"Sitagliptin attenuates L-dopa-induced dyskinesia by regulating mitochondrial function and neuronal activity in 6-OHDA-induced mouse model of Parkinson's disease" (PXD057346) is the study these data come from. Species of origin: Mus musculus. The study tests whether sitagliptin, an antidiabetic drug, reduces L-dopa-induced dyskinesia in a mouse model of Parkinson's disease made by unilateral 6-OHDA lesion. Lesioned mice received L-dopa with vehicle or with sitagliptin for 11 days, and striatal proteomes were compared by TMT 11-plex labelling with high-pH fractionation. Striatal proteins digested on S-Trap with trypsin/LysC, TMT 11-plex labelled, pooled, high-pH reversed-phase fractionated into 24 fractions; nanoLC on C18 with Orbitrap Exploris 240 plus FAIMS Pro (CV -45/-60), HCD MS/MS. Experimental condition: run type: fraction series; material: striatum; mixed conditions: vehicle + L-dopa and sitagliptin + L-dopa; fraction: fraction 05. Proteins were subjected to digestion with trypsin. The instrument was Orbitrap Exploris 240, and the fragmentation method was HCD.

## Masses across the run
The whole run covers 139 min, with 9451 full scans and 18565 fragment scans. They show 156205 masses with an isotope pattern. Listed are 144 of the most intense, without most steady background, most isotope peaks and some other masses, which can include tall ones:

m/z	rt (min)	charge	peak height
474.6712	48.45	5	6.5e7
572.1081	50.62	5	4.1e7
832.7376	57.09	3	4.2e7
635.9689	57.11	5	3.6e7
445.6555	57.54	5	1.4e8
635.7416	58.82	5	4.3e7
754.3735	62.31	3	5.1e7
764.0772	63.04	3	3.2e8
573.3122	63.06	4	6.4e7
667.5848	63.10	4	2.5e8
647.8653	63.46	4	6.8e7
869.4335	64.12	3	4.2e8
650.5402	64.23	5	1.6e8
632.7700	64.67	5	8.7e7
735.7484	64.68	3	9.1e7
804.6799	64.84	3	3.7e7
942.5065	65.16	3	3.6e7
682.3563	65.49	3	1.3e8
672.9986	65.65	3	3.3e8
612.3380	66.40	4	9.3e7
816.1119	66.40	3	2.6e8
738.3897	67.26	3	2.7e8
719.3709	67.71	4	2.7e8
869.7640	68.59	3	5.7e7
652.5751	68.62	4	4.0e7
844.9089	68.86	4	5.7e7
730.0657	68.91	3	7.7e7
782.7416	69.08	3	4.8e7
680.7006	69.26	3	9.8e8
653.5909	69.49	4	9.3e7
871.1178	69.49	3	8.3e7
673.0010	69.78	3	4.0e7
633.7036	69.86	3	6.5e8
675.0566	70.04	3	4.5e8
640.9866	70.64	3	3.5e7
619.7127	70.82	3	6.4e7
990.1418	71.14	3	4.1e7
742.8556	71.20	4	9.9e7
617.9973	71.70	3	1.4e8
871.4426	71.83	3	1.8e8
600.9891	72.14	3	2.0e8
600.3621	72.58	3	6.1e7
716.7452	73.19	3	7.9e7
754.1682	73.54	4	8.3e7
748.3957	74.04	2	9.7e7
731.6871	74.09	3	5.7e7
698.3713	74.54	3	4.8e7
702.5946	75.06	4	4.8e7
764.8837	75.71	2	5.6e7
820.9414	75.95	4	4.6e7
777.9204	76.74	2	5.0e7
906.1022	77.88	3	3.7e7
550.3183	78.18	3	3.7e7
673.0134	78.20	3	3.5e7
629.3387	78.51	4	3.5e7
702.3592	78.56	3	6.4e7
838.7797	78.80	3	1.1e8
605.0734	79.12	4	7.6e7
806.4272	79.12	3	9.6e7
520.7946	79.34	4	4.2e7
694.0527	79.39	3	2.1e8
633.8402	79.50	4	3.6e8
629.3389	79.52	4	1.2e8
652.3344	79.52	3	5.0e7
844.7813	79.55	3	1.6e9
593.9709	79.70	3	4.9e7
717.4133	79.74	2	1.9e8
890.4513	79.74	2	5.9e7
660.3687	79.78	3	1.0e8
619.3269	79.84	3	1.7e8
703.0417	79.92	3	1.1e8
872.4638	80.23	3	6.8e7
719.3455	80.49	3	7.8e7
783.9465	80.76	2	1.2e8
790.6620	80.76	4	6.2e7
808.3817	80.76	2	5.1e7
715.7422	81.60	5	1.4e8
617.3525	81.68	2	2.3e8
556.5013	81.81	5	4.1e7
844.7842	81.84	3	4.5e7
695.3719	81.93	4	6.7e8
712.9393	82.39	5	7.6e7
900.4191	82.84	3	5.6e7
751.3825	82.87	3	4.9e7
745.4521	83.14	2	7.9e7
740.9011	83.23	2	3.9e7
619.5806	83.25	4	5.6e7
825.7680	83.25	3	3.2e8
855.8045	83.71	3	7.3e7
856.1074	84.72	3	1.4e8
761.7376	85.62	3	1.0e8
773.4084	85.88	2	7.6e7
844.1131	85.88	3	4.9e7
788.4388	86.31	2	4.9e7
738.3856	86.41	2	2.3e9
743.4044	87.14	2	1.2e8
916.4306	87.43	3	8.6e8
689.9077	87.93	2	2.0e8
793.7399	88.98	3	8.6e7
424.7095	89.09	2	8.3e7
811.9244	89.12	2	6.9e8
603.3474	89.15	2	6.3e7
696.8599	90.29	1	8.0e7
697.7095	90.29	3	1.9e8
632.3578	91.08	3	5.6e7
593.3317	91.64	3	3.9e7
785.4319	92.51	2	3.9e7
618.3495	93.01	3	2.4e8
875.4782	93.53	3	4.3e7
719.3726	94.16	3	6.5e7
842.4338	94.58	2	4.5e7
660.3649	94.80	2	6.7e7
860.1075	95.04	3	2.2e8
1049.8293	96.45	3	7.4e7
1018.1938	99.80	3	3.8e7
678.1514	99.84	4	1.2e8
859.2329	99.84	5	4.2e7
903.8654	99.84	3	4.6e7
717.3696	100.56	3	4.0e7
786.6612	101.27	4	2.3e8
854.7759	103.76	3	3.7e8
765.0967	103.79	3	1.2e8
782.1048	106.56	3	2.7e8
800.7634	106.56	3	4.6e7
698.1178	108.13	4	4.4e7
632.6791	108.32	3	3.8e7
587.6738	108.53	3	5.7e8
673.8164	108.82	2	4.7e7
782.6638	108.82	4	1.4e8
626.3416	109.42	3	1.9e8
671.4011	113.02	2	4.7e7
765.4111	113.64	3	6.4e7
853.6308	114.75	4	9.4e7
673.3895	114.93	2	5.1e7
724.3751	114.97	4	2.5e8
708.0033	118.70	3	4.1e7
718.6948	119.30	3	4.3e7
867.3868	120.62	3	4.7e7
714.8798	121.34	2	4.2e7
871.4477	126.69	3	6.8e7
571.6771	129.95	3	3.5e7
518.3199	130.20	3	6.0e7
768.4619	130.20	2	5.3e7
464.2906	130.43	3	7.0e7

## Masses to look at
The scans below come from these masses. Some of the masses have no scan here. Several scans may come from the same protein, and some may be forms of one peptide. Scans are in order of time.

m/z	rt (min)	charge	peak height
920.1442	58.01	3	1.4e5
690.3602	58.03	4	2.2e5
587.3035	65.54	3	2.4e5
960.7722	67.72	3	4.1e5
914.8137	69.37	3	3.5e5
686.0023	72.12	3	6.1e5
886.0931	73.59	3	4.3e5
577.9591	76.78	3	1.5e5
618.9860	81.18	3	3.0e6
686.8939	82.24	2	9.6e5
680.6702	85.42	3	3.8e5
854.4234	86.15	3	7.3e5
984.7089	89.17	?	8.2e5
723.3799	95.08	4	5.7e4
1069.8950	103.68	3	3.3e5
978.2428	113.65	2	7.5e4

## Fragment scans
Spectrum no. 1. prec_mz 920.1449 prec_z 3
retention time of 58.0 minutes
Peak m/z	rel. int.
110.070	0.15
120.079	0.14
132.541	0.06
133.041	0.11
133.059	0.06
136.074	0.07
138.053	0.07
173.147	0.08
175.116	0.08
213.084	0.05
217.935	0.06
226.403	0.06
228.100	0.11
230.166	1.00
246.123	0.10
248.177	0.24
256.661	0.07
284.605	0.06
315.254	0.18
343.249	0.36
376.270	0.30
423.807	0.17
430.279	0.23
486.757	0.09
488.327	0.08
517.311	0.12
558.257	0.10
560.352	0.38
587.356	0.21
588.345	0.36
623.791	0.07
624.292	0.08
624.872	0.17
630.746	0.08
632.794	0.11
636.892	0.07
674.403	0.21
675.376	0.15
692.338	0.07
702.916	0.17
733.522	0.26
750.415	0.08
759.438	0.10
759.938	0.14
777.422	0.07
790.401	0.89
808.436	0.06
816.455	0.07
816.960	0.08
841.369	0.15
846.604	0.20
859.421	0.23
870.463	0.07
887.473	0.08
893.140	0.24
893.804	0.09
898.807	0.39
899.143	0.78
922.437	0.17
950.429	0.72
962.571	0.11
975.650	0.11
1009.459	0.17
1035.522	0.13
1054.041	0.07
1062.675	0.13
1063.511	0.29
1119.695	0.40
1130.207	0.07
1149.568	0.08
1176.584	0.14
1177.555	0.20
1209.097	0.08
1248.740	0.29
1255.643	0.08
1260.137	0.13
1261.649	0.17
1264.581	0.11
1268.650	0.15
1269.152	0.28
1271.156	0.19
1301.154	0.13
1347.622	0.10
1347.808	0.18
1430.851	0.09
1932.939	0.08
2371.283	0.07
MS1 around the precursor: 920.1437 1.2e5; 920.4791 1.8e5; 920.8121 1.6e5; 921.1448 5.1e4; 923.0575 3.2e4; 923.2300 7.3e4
Sequences that fit: {"[+229.1629]-ISSASDC[+57.0215]INSM[+15.9949]VEGSELK[+229.1629]K[+229.1629]": "high"}
Fragment matches:
- 230.166: intact tag
- 790.401: b6
- 899.143: prec-64^3+ isotope
- 950.429: b7
- 1119.695: y6
- 898.807: prec-64^3+
- 560.352: y6^2+
- 588.345: b4
- 343.249: b1
- 376.270: y1
- 1063.511: b8
- 1248.740: y7
- 733.522: y2
- 430.279: b2
- 674.403: y8^2+
- 846.604: y3
- 1177.555: b9
- 315.254: a1
- 1347.808: y8
- 423.807: y3^2+
- 624.872: y7^2+
- 922.437: a7
- 675.376: b5
- 1062.675: y5
- 1035.522: a8
- 517.311: b3
- 133.041: imm C(cam)
- 975.650: y4
- 1264.581: b10
- 1347.622: b11-64
- 488.327: y4^2+

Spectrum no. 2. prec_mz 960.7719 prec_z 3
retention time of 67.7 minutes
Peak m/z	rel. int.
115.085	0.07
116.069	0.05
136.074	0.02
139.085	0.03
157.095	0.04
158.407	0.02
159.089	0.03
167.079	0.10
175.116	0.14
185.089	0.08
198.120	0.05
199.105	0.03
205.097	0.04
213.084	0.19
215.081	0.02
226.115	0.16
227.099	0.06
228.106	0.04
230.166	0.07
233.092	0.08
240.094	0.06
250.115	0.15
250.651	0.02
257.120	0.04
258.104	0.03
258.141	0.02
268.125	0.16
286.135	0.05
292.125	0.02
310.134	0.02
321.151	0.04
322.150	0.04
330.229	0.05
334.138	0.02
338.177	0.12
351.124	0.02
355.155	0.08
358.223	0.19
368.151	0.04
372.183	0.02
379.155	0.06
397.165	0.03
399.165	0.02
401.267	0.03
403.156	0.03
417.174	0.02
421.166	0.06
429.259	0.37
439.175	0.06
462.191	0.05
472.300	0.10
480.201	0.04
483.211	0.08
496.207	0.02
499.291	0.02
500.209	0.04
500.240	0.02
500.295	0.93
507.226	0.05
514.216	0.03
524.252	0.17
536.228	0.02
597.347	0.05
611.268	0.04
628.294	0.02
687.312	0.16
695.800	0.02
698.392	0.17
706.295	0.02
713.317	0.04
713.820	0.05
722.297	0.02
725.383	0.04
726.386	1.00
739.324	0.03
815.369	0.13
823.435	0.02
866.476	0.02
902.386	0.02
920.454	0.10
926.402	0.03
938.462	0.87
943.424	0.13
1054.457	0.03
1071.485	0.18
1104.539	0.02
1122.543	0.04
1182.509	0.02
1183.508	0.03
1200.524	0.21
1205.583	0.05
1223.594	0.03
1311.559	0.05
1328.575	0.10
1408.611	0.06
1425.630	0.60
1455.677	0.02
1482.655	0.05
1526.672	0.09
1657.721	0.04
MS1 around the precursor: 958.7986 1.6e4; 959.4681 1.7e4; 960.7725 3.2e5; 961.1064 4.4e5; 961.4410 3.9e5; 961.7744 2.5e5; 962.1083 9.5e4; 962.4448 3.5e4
Sequences that fit: {"[+229.1629]-QAAPEPDPSTMTPQEQQQYWYR": "high"}
Fragment matches:
- 726.386: b5
- 500.295: b3
- 938.462: b7
- 1425.630: y10
- 429.259: b2
- 1200.524: y8
- 358.223: b1
- 213.084: int(PD)
- 1071.485: y7
- 524.252: y3
- 698.392: a5
- 268.125: int(PST-18)
- 226.115: int(PQ)
- 687.312: y4
- 175.116: y1
- 943.424: y6
- 815.369: y5
- 338.177: y2
- 167.079: int(PS-18)
- 1328.575: y9
- 920.454: b7-18
- 472.300: a3
- 1526.672: y11
- 233.092: int(TM)
- 355.155: int(PQE)
- 185.089: int(PS)
- 483.211: int(PQEQ)
- 230.166: intact tag
- 439.175: int(PEPD)
- 240.094: int(QE-18)
- 227.099: int(PE)
- 1408.611: y10-17
- 421.166: int(STMT)
- 597.347: b4
- 713.820: y10^2+ isotope
- 286.135: int(PST)
- 1311.559: y9-17
- 198.120: int(PQ-28)
- 330.229: a1
- 1205.583: b10-18
- 507.226: y3-17
- 611.268: int(PQEQQ)
- 1657.721: y12
- 1122.543: b9
- 321.151: y2-17
- 157.095: int(PS-28)
- 713.317: y10^2+
- 205.097: int(TM-28)
- 257.120: int(QQ)
- 401.267: a2
- 159.089: imm W
- 258.104: int(QE)
- 1183.508: y8-17
- 926.402: y6-17
- 1054.457: y7-17
- 199.105: int(TP)
- 739.324: int(PQEQQQ)
- 1223.594: b10
- 514.216: int(QEQQ)
- 397.165: int(PDPS)
- 417.174: int(PSTM)
- 136.074: imm Y
- 310.134: int(PDP)
- 1455.677: b12
- 1182.509: y8-18
- 292.125: int(QY)
- 823.435: b6
- 536.228: int(PEPDP)
- 215.081: int(TM-18)
- 334.138: int(TMT)
- 1104.539: b9-18

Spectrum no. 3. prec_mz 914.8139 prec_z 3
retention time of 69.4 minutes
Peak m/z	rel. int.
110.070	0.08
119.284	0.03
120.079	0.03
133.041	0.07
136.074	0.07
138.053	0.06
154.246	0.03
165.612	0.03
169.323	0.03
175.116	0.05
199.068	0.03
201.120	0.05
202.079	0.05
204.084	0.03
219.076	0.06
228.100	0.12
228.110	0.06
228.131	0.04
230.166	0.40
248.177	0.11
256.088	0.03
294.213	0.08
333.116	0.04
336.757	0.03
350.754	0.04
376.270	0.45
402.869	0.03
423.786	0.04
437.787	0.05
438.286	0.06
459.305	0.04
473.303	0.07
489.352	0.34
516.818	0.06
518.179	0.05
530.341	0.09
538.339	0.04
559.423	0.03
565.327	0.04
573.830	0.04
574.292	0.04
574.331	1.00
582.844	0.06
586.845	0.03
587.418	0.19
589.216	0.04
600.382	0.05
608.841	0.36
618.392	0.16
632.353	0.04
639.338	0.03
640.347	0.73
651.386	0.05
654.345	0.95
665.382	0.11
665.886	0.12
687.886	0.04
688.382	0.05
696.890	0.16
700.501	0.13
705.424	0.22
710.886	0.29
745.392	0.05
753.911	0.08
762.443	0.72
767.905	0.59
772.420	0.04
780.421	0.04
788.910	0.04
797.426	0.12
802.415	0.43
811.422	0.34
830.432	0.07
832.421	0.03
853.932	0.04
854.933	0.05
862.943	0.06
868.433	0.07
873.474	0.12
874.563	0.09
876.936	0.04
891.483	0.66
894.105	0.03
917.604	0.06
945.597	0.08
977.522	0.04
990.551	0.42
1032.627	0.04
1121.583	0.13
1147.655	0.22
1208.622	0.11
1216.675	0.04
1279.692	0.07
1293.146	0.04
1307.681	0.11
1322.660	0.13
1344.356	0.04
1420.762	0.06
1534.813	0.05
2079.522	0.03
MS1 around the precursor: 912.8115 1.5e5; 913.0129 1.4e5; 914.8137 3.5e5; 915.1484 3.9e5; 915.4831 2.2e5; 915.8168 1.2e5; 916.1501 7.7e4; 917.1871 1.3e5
Sequences that fit: {"[+229.1629]-K[+229.1629]ISSASDC[+57.0215]INSMVEGSELK[+229.1629]": "high"}
Fragment matches:
- 574.331: b7^2+
- 654.345: b8^2+
- 762.443: y5
- 891.483: y6
- 767.905: b10^2+
- 376.270: y1
- 802.415: b11-18^2+
- 990.551: y7
- 230.166: intact tag
- 811.422: b11^2+
- 489.352: y2
- 710.886: b9^2+
- 705.424: y4
- 1147.655: b7
- 587.418: b1
- 618.392: y3
- 700.501: b2
- 1121.583: y8
- 1322.660: y10
- 873.474: y6-18
- 1208.622: y9
- 1307.681: b8
- 874.563: b4
- 294.213: b1^2+
- 945.597: b5
- 473.303: b5^2+
- 1279.692: a8
- 133.041: imm C(cam)
- 868.433: b12-17^2+
- 219.076: int(SM)
- 1420.762: b9
- 917.604: a5
- 516.818: b6^2+
- 437.787: b4^2+
- 1534.813: b10
- 202.079: int(NS)
- 201.120: int(IS)
- 600.382: y3-18
- 565.327: b7-18^2+
- 876.936: b12^2+
- 1032.627: b6
- 350.754: b2^2+
- 333.116: int(NSM)
- 228.131: int(IN)
- 559.423: a1

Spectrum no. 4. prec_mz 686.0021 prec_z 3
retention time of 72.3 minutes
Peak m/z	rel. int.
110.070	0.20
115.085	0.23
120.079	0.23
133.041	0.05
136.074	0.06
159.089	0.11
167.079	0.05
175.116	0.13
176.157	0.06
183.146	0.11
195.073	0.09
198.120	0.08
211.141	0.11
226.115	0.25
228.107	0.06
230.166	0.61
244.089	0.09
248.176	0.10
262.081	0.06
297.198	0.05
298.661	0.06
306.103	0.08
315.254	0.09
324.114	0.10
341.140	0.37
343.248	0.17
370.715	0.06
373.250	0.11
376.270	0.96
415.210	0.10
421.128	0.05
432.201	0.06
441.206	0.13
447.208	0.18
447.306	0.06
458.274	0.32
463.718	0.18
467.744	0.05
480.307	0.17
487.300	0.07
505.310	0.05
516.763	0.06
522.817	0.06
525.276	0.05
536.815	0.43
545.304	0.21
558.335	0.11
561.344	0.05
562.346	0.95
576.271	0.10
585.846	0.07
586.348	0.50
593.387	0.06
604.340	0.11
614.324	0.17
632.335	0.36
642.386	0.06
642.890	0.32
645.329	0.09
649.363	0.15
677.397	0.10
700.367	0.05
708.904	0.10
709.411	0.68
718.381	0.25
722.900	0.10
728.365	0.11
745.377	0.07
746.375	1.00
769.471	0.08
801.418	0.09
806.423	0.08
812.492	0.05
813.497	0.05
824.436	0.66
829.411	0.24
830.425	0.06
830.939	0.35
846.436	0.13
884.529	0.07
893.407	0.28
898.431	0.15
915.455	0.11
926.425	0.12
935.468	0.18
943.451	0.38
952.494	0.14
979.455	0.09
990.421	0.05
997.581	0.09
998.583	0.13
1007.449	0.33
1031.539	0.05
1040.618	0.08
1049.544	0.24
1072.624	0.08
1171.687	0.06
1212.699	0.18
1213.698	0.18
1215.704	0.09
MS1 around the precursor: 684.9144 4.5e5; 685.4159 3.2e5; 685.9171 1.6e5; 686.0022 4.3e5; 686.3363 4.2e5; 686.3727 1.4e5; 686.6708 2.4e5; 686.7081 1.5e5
Sequences that fit: {"[+229.1629]-IDSSNM[+15.9949]NPQDFWK[+229.1629]": "high"}
Fragment matches:
- 746.375: b5
- 376.270: y1
- 562.346: y2
- 709.411: y3
- 824.436: y4
- 230.166: intact tag
- 943.451: b7-64
- 341.140: int(PQD)
- 632.335: b4
- 1007.449: b7
- 458.274: b2
- 893.407: b6
- 226.115: int(PQ)
- 718.381: a5
- 1049.544: y6
- 829.411: b6-64
- 120.079: imm F
- 545.304: b3
- 935.468: y5-17
- 614.324: b4-18
- 343.248: b1
- 952.494: y5
- 728.365: b5-18
- 159.089: imm W
- 604.340: a4
- 315.254: a1
- 979.455: a7
- 244.089: int(QD)
- 806.423: y4-18
- 198.120: int(PQ-28)
- 516.763: y6-17^2+
- 262.081: int(NM[+15.9949])
- 990.421: b7-17
- 525.276: y6^2+
- 1031.539: y6-18
- 467.744: y5-18^2+

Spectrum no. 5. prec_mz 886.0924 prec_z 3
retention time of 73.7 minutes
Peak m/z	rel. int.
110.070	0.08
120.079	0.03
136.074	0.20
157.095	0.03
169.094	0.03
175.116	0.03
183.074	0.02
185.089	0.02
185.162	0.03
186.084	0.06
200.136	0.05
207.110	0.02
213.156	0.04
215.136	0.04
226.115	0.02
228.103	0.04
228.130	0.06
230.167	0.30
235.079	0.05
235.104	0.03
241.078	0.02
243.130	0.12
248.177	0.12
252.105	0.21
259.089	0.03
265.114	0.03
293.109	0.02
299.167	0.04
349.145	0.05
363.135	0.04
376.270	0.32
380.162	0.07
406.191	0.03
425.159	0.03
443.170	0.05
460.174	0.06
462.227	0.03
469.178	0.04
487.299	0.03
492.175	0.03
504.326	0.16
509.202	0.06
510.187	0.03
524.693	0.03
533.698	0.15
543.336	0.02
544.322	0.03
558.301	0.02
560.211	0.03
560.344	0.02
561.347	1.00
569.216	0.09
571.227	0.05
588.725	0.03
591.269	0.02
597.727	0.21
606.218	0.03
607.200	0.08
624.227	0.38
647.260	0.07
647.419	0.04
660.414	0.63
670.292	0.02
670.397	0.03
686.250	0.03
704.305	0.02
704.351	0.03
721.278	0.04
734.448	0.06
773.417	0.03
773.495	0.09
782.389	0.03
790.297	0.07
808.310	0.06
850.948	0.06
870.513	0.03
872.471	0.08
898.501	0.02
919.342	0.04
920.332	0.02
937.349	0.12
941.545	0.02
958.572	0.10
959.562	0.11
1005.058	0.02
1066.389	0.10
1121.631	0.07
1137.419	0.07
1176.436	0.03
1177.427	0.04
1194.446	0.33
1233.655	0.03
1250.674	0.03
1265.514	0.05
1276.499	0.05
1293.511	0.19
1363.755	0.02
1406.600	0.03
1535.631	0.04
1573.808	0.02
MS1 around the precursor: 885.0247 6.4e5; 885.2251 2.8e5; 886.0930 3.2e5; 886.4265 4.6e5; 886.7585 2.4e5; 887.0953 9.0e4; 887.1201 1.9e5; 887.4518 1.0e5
Sequences that fit: {"NHQEDPSEEAGVLEYANLVGQK[+229.1629]": "high"}
Fragment matches:
- 561.347: y3
- 660.414: y4
- 624.227: b5
- 1194.446: b11
- 376.270: y1
- 230.167: intact tag
- 597.727: b11^2+
- 252.105: b2
- 136.074: imm Y
- 1293.511: b12
- 504.326: y2
- 533.698: b9^2+
- 937.349: b8
- 243.130: int(LE)
- 1066.389: b9
- 958.572: y7
- 569.216: b10^2+
- 773.495: y5
- 607.200: b5-17
- 110.070: imm H
- 380.162: b3
- 1121.631: y8
- 790.297: b7-18
- 1137.419: b10
- 647.260: b12^2+
- 228.130: int(NL)
- 186.084: int(AN)
- 509.202: b4
- 808.310: b7
- 460.174: b8-18^2+
- 1265.514: a12
- 443.170: int(PSEE)
- 571.227: int(PSEEAG)
- 235.079: b2-17
- 349.145: int(YAN)
- 200.136: int(NL-28)
- 919.342: b8-18
- 363.135: b3-17
- 215.136: int(LE-28)
- 1177.427: b11-17
- 1535.631: b14
- 213.156: int(VL)
- 469.178: b8^2+
- 721.278: b6
- 299.167: int(ANL)
- 487.299: y2-17
- 235.104: int(YA)
- 1176.436: b11-18
- 606.218: b5-18
- 1406.600: b13
- 185.162: int(VL-28)
- 1250.674: y9
- 265.114: int(EY-28)
- 462.227: int(YANL)
- 259.089: int(EE)
- 492.175: b4-17
- 560.211: b10-18^2+
- 1233.655: y9-17
- 510.187: int(HQED)
- 588.725: b11-18^2+
- 544.322: y3-17
- 406.191: int(LEY)
- 157.095: int(GV)
- 524.693: b9-18^2+
- 870.513: y6-17
- 543.336: y3-18
- 1363.755: y10
- 185.089: int(PS)
- 941.545: y7-17
- 293.109: int(EY)
- 207.110: int(YA-28)
- 241.078: int(EE-18)

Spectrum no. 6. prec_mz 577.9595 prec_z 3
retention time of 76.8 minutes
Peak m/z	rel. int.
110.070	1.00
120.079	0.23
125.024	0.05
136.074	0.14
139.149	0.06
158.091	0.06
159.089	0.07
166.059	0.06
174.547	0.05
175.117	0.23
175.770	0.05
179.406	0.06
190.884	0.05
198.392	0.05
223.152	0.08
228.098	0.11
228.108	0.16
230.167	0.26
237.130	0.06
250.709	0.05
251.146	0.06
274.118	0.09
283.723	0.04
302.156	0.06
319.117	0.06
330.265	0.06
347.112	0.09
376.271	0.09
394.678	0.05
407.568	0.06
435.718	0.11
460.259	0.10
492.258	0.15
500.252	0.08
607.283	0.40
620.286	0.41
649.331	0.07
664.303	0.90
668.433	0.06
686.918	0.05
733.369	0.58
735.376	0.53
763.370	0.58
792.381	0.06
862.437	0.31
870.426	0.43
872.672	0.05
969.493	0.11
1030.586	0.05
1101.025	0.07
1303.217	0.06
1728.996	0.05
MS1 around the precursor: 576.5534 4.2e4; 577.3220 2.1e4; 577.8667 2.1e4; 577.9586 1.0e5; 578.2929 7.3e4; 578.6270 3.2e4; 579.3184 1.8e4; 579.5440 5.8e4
Sequences that fit: {"[+229.1629]-FDDGVVHLC[+57.0215]WVR": "high"}
Fragment matches:
- 110.070: imm H
- 664.303: b4
- 763.370: b5
- 733.369: y5
- 735.376: a5
- 870.426: y6
- 620.286: y4
- 607.283: b3
- 862.437: b6
- 230.167: intact tag
- 175.117: y1
- 120.079: imm F
- 492.258: b2
- 435.718: y6^2+
- 969.493: y7
- 460.259: y3
- 347.112: int(C[+57.0215]W)
- 274.118: int(LC[+57.0215])
- 500.252: b7^2+
- 223.152: int(HL-28)
- 159.089: imm W
- 251.146: int(HL)
- 237.130: int(VH)
- 319.117: int(C[+57.0215]W-28)
- 158.091: y1-17

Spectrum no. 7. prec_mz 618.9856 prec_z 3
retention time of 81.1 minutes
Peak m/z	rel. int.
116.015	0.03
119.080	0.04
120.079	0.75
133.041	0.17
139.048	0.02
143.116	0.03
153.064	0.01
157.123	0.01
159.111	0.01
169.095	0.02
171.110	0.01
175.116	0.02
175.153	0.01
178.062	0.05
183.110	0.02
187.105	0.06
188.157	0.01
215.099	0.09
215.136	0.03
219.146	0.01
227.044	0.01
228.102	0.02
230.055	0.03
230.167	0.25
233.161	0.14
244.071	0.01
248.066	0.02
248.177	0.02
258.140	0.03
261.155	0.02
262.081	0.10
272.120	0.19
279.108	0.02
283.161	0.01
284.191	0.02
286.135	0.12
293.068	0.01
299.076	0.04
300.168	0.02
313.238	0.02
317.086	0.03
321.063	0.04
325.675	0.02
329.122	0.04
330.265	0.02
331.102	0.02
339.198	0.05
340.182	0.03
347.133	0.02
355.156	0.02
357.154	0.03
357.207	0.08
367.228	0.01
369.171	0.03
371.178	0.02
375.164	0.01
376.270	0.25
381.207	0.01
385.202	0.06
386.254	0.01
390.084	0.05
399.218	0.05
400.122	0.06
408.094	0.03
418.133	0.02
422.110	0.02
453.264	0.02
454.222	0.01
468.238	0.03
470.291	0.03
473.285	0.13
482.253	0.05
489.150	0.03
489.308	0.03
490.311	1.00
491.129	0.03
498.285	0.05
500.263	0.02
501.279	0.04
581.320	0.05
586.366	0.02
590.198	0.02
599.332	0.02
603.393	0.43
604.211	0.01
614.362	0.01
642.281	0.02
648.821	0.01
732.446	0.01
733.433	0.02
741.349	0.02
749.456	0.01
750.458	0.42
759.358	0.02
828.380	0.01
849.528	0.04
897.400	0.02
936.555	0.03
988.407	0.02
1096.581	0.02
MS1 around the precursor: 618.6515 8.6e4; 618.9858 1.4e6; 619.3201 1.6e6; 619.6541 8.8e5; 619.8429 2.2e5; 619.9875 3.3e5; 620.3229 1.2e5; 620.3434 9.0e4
Sequences that fit: {"VDGLLTC[+57.0215]C[+57.0215]SVFINK[+229.1629]": "high"}
Fragment matches:
- 490.311: y2
- 120.079: imm F
- 603.393: y3
- 750.458: y4
- 376.270: y1
- 230.167: intact tag
- 272.120: b3
- 133.041: imm C(cam)
- 233.161: int(FI-28)
- 473.285: y2-17
- 286.135: int(DGL)
- 262.081: int(TC[+57.0215])
- 215.099: b2
- 357.207: a4
- 187.105: a2
- 385.202: b4
- 399.218: int(DGLL)
- 581.320: b6-18
- 498.285: b5
- 390.084: int(C[+57.0215]C[+57.0215]S-18)
- 329.122: int(C[+57.0215]SV-18)
- 321.063: int(C[+57.0215]C[+57.0215])
- 849.528: y5
- 936.555: y6
- 408.094: int(C[+57.0215]C[+57.0215]S)
- 143.116: int(GL-28)
- 357.154: int(LTC[+57.0215]-18)
- 470.291: a5
- 230.055: int(C[+57.0215]S-18)
- 215.136: int(LT)
- 284.191: int(GLL)
- 733.433: y4-17
- 261.155: int(FI)
- 599.332: b6
- 586.366: y3-17
- 347.133: int(C[+57.0215]SV)
- 422.110: int(TC[+57.0215]C[+57.0215])
- 988.407: b9-18
- 759.358: b7
- 1096.581: y7
- 741.349: b7-18
- 248.066: int(C[+57.0215]S)
- 171.110: int(GL)
- 375.164: int(LTC[+57.0215])
- 732.446: y4-18
- 293.068: int(C[+57.0215]C[+57.0215]-28)
- 244.071: int(TC[+57.0215]-18)

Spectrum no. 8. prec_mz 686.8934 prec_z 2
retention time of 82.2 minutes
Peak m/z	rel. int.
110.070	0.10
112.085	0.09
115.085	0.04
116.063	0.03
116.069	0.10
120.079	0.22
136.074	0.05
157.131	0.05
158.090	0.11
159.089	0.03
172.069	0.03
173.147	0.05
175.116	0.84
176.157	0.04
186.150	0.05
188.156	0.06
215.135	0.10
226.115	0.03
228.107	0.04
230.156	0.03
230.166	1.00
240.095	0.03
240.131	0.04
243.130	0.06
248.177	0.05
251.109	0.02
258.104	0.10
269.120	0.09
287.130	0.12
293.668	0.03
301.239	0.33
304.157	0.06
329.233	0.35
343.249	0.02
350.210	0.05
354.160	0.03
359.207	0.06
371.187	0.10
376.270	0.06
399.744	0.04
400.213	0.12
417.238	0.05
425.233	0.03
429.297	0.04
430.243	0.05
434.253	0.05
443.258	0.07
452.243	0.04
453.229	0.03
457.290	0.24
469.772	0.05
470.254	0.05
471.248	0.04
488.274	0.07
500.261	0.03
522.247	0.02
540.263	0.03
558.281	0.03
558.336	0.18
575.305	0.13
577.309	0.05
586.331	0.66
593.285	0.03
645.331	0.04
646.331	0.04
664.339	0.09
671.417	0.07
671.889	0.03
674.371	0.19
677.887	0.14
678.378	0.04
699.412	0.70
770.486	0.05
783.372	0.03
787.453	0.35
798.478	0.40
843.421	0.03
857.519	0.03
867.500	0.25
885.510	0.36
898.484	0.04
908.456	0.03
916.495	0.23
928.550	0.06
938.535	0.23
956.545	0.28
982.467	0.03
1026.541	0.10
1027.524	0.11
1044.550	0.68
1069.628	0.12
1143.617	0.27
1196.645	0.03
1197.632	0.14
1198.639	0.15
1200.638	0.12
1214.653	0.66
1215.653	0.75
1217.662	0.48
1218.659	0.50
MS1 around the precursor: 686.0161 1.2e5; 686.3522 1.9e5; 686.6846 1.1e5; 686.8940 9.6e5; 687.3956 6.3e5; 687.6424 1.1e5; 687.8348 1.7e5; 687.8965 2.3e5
Sequences that fit: {"[+229.1629]-VQELVSALER": "high"}
Fragment matches:
- 230.166: intact tag
- 175.116: y1
- 699.412: b4
- 1044.550: y9
- 586.331: b3
- 798.478: b5
- 885.510: b6
- 329.233: b1
- 787.453: y7
- 301.239: a1
- 956.545: b7
- 867.500: b6-18
- 457.290: b2
- 916.495: y8
- 938.535: b7-18
- 674.371: y6
- 558.336: a3
- 677.887: prec-18^2+
- 575.305: y5
- 1069.628: b8
- 400.213: y3-17
- 287.130: y2-17
- 1027.524: y9-17
- 158.090: y1-17
- 371.187: int(QEL)
- 215.135: int(EL-28)
- 258.104: int(QE)
- 1026.541: y9-18
- 112.085: imm R-17
- 488.274: y4
- 671.417: a4
- 304.157: y2
- 928.550: a7
- 243.130: int(EL)
- 470.254: int(QELV)
- 770.486: a5
- 417.238: y3
- 678.378: prec-17^2+
- 898.484: y8-18
- 429.297: a2
- 471.248: y4-17
- 240.095: int(QE-18)
- 558.281: y5-17
- 857.519: a6

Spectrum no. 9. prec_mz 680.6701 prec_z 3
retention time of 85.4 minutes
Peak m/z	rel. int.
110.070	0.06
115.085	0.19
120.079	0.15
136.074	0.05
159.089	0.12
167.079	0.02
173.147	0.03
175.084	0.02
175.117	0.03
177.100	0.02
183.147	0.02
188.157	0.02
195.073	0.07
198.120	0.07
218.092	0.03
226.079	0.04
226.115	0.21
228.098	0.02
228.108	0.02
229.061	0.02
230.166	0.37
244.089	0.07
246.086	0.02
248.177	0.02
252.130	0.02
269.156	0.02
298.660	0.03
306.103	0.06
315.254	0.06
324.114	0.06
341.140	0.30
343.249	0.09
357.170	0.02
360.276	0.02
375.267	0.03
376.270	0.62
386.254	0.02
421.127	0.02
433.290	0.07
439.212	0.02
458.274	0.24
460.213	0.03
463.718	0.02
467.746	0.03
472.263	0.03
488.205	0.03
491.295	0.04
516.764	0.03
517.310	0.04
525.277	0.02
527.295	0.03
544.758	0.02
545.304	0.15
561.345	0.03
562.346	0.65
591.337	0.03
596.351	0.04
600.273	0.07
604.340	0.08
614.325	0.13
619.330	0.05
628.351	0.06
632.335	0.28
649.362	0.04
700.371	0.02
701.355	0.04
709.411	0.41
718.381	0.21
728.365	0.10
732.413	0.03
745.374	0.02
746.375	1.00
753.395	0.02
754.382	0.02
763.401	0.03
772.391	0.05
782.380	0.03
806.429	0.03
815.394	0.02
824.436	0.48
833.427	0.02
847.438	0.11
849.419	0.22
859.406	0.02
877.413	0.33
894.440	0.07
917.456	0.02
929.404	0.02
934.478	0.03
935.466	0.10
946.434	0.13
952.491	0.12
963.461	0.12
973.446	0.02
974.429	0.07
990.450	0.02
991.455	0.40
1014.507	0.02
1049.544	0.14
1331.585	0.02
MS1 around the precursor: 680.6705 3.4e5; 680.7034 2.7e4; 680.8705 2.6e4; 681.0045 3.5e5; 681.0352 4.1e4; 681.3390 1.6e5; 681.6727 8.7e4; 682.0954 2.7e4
Against scan 4, this peptide measures about 16.00 Da lighter. The peaks in common include scan 4's b5, y1, y2, y3, y4, y5, y6 and y6^2+. Moved by the same mass: that scan's b6 to 877.413, b7 to 991.455.
Sequences that fit: {"[+229.1629]-IDSSNMNPQDFWK[+229.1629]": "high"}
Fragment matches:
- 746.375: b5
- 562.346: y2
- 376.270: y1
- 824.436: y4
- 709.411: y3
- 991.455: b7
- 230.166: intact tag
- 877.413: b6
- 341.140: int(PQD)
- 632.335: b4
- 458.274: b2
- 849.419: a6
- 226.115: int(PQ)
- 718.381: a5
- 120.079: imm F
- 545.304: b3
- 1049.544: y6
- 614.325: b4-18
- 963.461: a7
- 952.491: y5
- 159.089: imm W
- 935.466: y5-17
- 728.365: b5-18
- 343.249: b1
- 604.340: a4
- 244.089: int(QD)
- 974.429: b7-17
- 198.120: int(PQ-28)
- 315.254: a1
- 517.310: a3
- 516.764: y6-17^2+
- 467.746: y5-18^2+
- 527.295: b3-18
- 488.205: int(PQDF)
- 806.429: y4-18
- 934.478: y5-18
- 218.092: int(NM-28)
- 246.086: int(NM)
- 525.277: y6^2+
- 859.406: b6-18
- 1331.585: b10
- 973.446: b7-18

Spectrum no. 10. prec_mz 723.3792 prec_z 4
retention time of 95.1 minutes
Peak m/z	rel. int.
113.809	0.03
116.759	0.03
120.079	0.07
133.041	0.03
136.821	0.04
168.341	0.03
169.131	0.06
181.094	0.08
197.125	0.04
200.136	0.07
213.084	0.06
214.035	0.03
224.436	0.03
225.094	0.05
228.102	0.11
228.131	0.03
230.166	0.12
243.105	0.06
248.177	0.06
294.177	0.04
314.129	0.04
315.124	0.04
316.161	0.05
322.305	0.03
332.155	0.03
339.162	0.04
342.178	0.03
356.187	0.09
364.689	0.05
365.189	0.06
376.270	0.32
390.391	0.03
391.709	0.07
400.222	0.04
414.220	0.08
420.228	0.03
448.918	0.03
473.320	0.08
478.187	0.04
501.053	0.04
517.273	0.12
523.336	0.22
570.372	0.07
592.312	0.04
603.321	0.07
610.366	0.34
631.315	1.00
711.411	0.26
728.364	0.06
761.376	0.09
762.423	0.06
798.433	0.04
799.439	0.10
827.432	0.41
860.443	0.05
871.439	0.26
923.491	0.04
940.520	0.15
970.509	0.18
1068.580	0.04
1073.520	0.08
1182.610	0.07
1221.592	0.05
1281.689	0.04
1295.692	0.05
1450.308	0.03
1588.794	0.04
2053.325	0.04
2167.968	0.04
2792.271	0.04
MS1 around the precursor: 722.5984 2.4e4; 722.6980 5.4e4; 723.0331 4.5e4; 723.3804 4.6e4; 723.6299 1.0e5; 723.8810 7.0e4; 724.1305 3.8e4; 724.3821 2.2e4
Sequences that fit: {"[+229.1629]-ASENPVLQNIQADPTIVC[+57.0215]TSFK[+229.1629]": "high"}
Fragment matches:
- 631.315: b4
- 827.432: b6
- 610.366: y3
- 376.270: y1
- 871.439: y5
- 711.411: y4
- 523.336: y2
- 970.509: y6
- 940.520: b7
- 517.273: b3
- 230.166: intact tag
- 799.439: a6
- 356.187: int(LQN)
- 120.079: imm F
- 603.321: a4
- 200.136: int(NI-28)
- 1182.610: b9
- 728.364: b5
- 243.105: int(QN)
- 213.084: int(DP)
- 169.131: int(PV-28)
- 1295.692: b10
- 315.124: int(QAD)
- 1068.580: b8
- 314.129: int(DPT)
- 197.125: int(PV)
- 1281.689: y9
- 923.491: b7-17
- 133.041: imm C(cam)
- 228.131: int(NI)

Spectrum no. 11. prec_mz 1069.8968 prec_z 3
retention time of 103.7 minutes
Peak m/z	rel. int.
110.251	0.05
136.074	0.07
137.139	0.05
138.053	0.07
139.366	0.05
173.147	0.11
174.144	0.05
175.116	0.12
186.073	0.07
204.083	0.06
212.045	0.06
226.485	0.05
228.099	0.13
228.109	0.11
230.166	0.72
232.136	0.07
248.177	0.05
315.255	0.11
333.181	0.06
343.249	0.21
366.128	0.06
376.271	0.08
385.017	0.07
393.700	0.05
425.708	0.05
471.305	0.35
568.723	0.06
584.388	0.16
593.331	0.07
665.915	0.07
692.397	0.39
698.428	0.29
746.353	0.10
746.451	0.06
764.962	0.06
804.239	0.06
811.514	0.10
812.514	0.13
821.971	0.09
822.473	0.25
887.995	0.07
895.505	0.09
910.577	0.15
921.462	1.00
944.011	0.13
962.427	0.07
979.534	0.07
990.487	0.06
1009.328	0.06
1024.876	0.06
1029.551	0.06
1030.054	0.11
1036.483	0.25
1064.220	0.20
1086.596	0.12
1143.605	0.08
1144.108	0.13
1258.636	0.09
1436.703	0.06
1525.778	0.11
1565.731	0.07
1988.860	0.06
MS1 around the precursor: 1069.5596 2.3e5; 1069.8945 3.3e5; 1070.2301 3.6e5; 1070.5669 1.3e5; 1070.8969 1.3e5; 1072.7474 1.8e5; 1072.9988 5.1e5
Sequences that fit: {"[+229.1629]-LQLNIVEMK[+229.1629]DEN[+0.9840]ATLDGGDVLFTGR": "medium", "[+229.1629]-LQLNIVEMK[+229.1629]DENATLDGGDVLFTGR as its M+1 isotope": "very low"}
Fragment matches (best match):
- 921.462: y9
- 230.166: intact tag
- 692.397: y6
- 471.305: b2
- 698.428: b4
- 1036.483: y10
- 343.249: b1
- 1064.220: prec-17^3+
- 584.388: b3
- 910.577: b6
- 944.011: b12^2+
- 1144.108: b16^2+
- 1086.596: b15^2+
- 175.116: y1
- 315.255: a1
- 1030.054: b14^2+
- 811.514: b5
- 1258.636: b19^2+
- 821.971: b10^2+
- 1565.731: y15
- 232.136: y2
- 593.331: y5
- 979.534: b13^2+
- 333.181: y3

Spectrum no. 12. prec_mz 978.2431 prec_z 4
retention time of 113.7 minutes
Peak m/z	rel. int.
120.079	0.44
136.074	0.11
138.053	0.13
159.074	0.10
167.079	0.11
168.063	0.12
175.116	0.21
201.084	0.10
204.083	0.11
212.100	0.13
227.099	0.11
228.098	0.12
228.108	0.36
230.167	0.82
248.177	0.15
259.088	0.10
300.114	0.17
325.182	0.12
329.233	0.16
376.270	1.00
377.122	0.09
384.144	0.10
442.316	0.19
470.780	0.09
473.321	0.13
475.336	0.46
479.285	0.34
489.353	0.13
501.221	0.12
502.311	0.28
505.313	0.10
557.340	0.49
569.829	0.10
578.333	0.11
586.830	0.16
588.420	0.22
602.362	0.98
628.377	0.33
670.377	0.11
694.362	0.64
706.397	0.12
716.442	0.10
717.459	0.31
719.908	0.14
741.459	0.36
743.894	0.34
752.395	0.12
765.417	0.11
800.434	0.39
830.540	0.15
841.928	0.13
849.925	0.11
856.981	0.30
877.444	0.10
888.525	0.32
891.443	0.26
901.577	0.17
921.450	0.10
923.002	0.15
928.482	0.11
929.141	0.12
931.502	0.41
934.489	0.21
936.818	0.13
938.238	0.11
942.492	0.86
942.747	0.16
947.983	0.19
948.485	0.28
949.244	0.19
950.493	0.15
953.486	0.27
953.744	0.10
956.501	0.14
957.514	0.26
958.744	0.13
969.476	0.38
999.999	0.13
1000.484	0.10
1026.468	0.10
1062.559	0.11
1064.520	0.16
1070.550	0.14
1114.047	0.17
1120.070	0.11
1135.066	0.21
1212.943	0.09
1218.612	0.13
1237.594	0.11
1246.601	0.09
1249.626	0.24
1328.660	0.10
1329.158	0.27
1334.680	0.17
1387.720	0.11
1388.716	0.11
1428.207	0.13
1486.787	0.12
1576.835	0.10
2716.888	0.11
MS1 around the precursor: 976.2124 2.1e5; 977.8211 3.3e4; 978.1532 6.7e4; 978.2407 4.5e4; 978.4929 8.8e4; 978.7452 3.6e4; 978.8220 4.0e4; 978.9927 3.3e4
Sequences that fit: unknown

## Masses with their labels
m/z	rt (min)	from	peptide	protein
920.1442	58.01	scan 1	[+229.1629]-ISSASDC[+57.0215]INSM[+15.9949]VEGSELK[+229.1629]K[+229.1629]	Plcl2
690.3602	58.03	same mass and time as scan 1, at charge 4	[+229.1629]-ISSASDC[+57.0215]INSM[+15.9949]VEGSELK[+229.1629]K[+229.1629]	Plcl2
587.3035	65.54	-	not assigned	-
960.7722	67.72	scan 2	[+229.1629]-QAAPEPDPSTMTPQEQQQYWYR	Ylpm1
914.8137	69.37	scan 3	[+229.1629]-K[+229.1629]ISSASDC[+57.0215]INSMVEGSELK[+229.1629]	Plcl2
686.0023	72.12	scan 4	[+229.1629]-IDSSNM[+15.9949]NPQDFWK[+229.1629]	Plcl2
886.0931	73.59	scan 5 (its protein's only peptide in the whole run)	NHQEDPSEEAGVLEYANLVGQK[+229.1629]	Ate1 (rests on one peptide)
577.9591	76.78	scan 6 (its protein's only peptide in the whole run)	[+229.1629]-FDDGVVHLC[+57.0215]WVR	Sphk2 (rests on one peptide)
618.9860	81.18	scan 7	VDGLLTC[+57.0215]C[+57.0215]SVFINK[+229.1629]	Ddah1
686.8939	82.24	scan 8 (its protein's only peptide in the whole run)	[+229.1629]-VQELVSALER	Mcc (rests on one peptide)
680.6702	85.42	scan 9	[+229.1629]-IDSSNMNPQDFWK[+229.1629]	Plcl2
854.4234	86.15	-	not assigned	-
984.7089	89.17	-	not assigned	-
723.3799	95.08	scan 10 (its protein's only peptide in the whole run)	[+229.1629]-ASENPVLQNIQADPTIVC[+57.0215]TSFK[+229.1629]	Ppwd1 (rests on one peptide)
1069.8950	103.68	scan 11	[+229.1629]-LQLNIVEMK[+229.1629]DEN[+0.9840]ATLDGGDVLFTGR (uncertain)	Ddah1
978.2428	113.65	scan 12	not assigned	-

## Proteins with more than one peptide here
- Scans 1, 3, 4 and 9: 3 peptides of Inactive phospholipase C-like protein 2 (Plcl2, Q8K394). These scans cover residues 133-152 and 683-695 of its 1128 residues.
- Scans 7 and 11: 2 peptides of N(G),N(G)-dimethylarginine dimethylaminohydrolase 1 (Ddah1, Q9CWS0). These scans cover residues 112-136 and 268-281 of its 285 residues.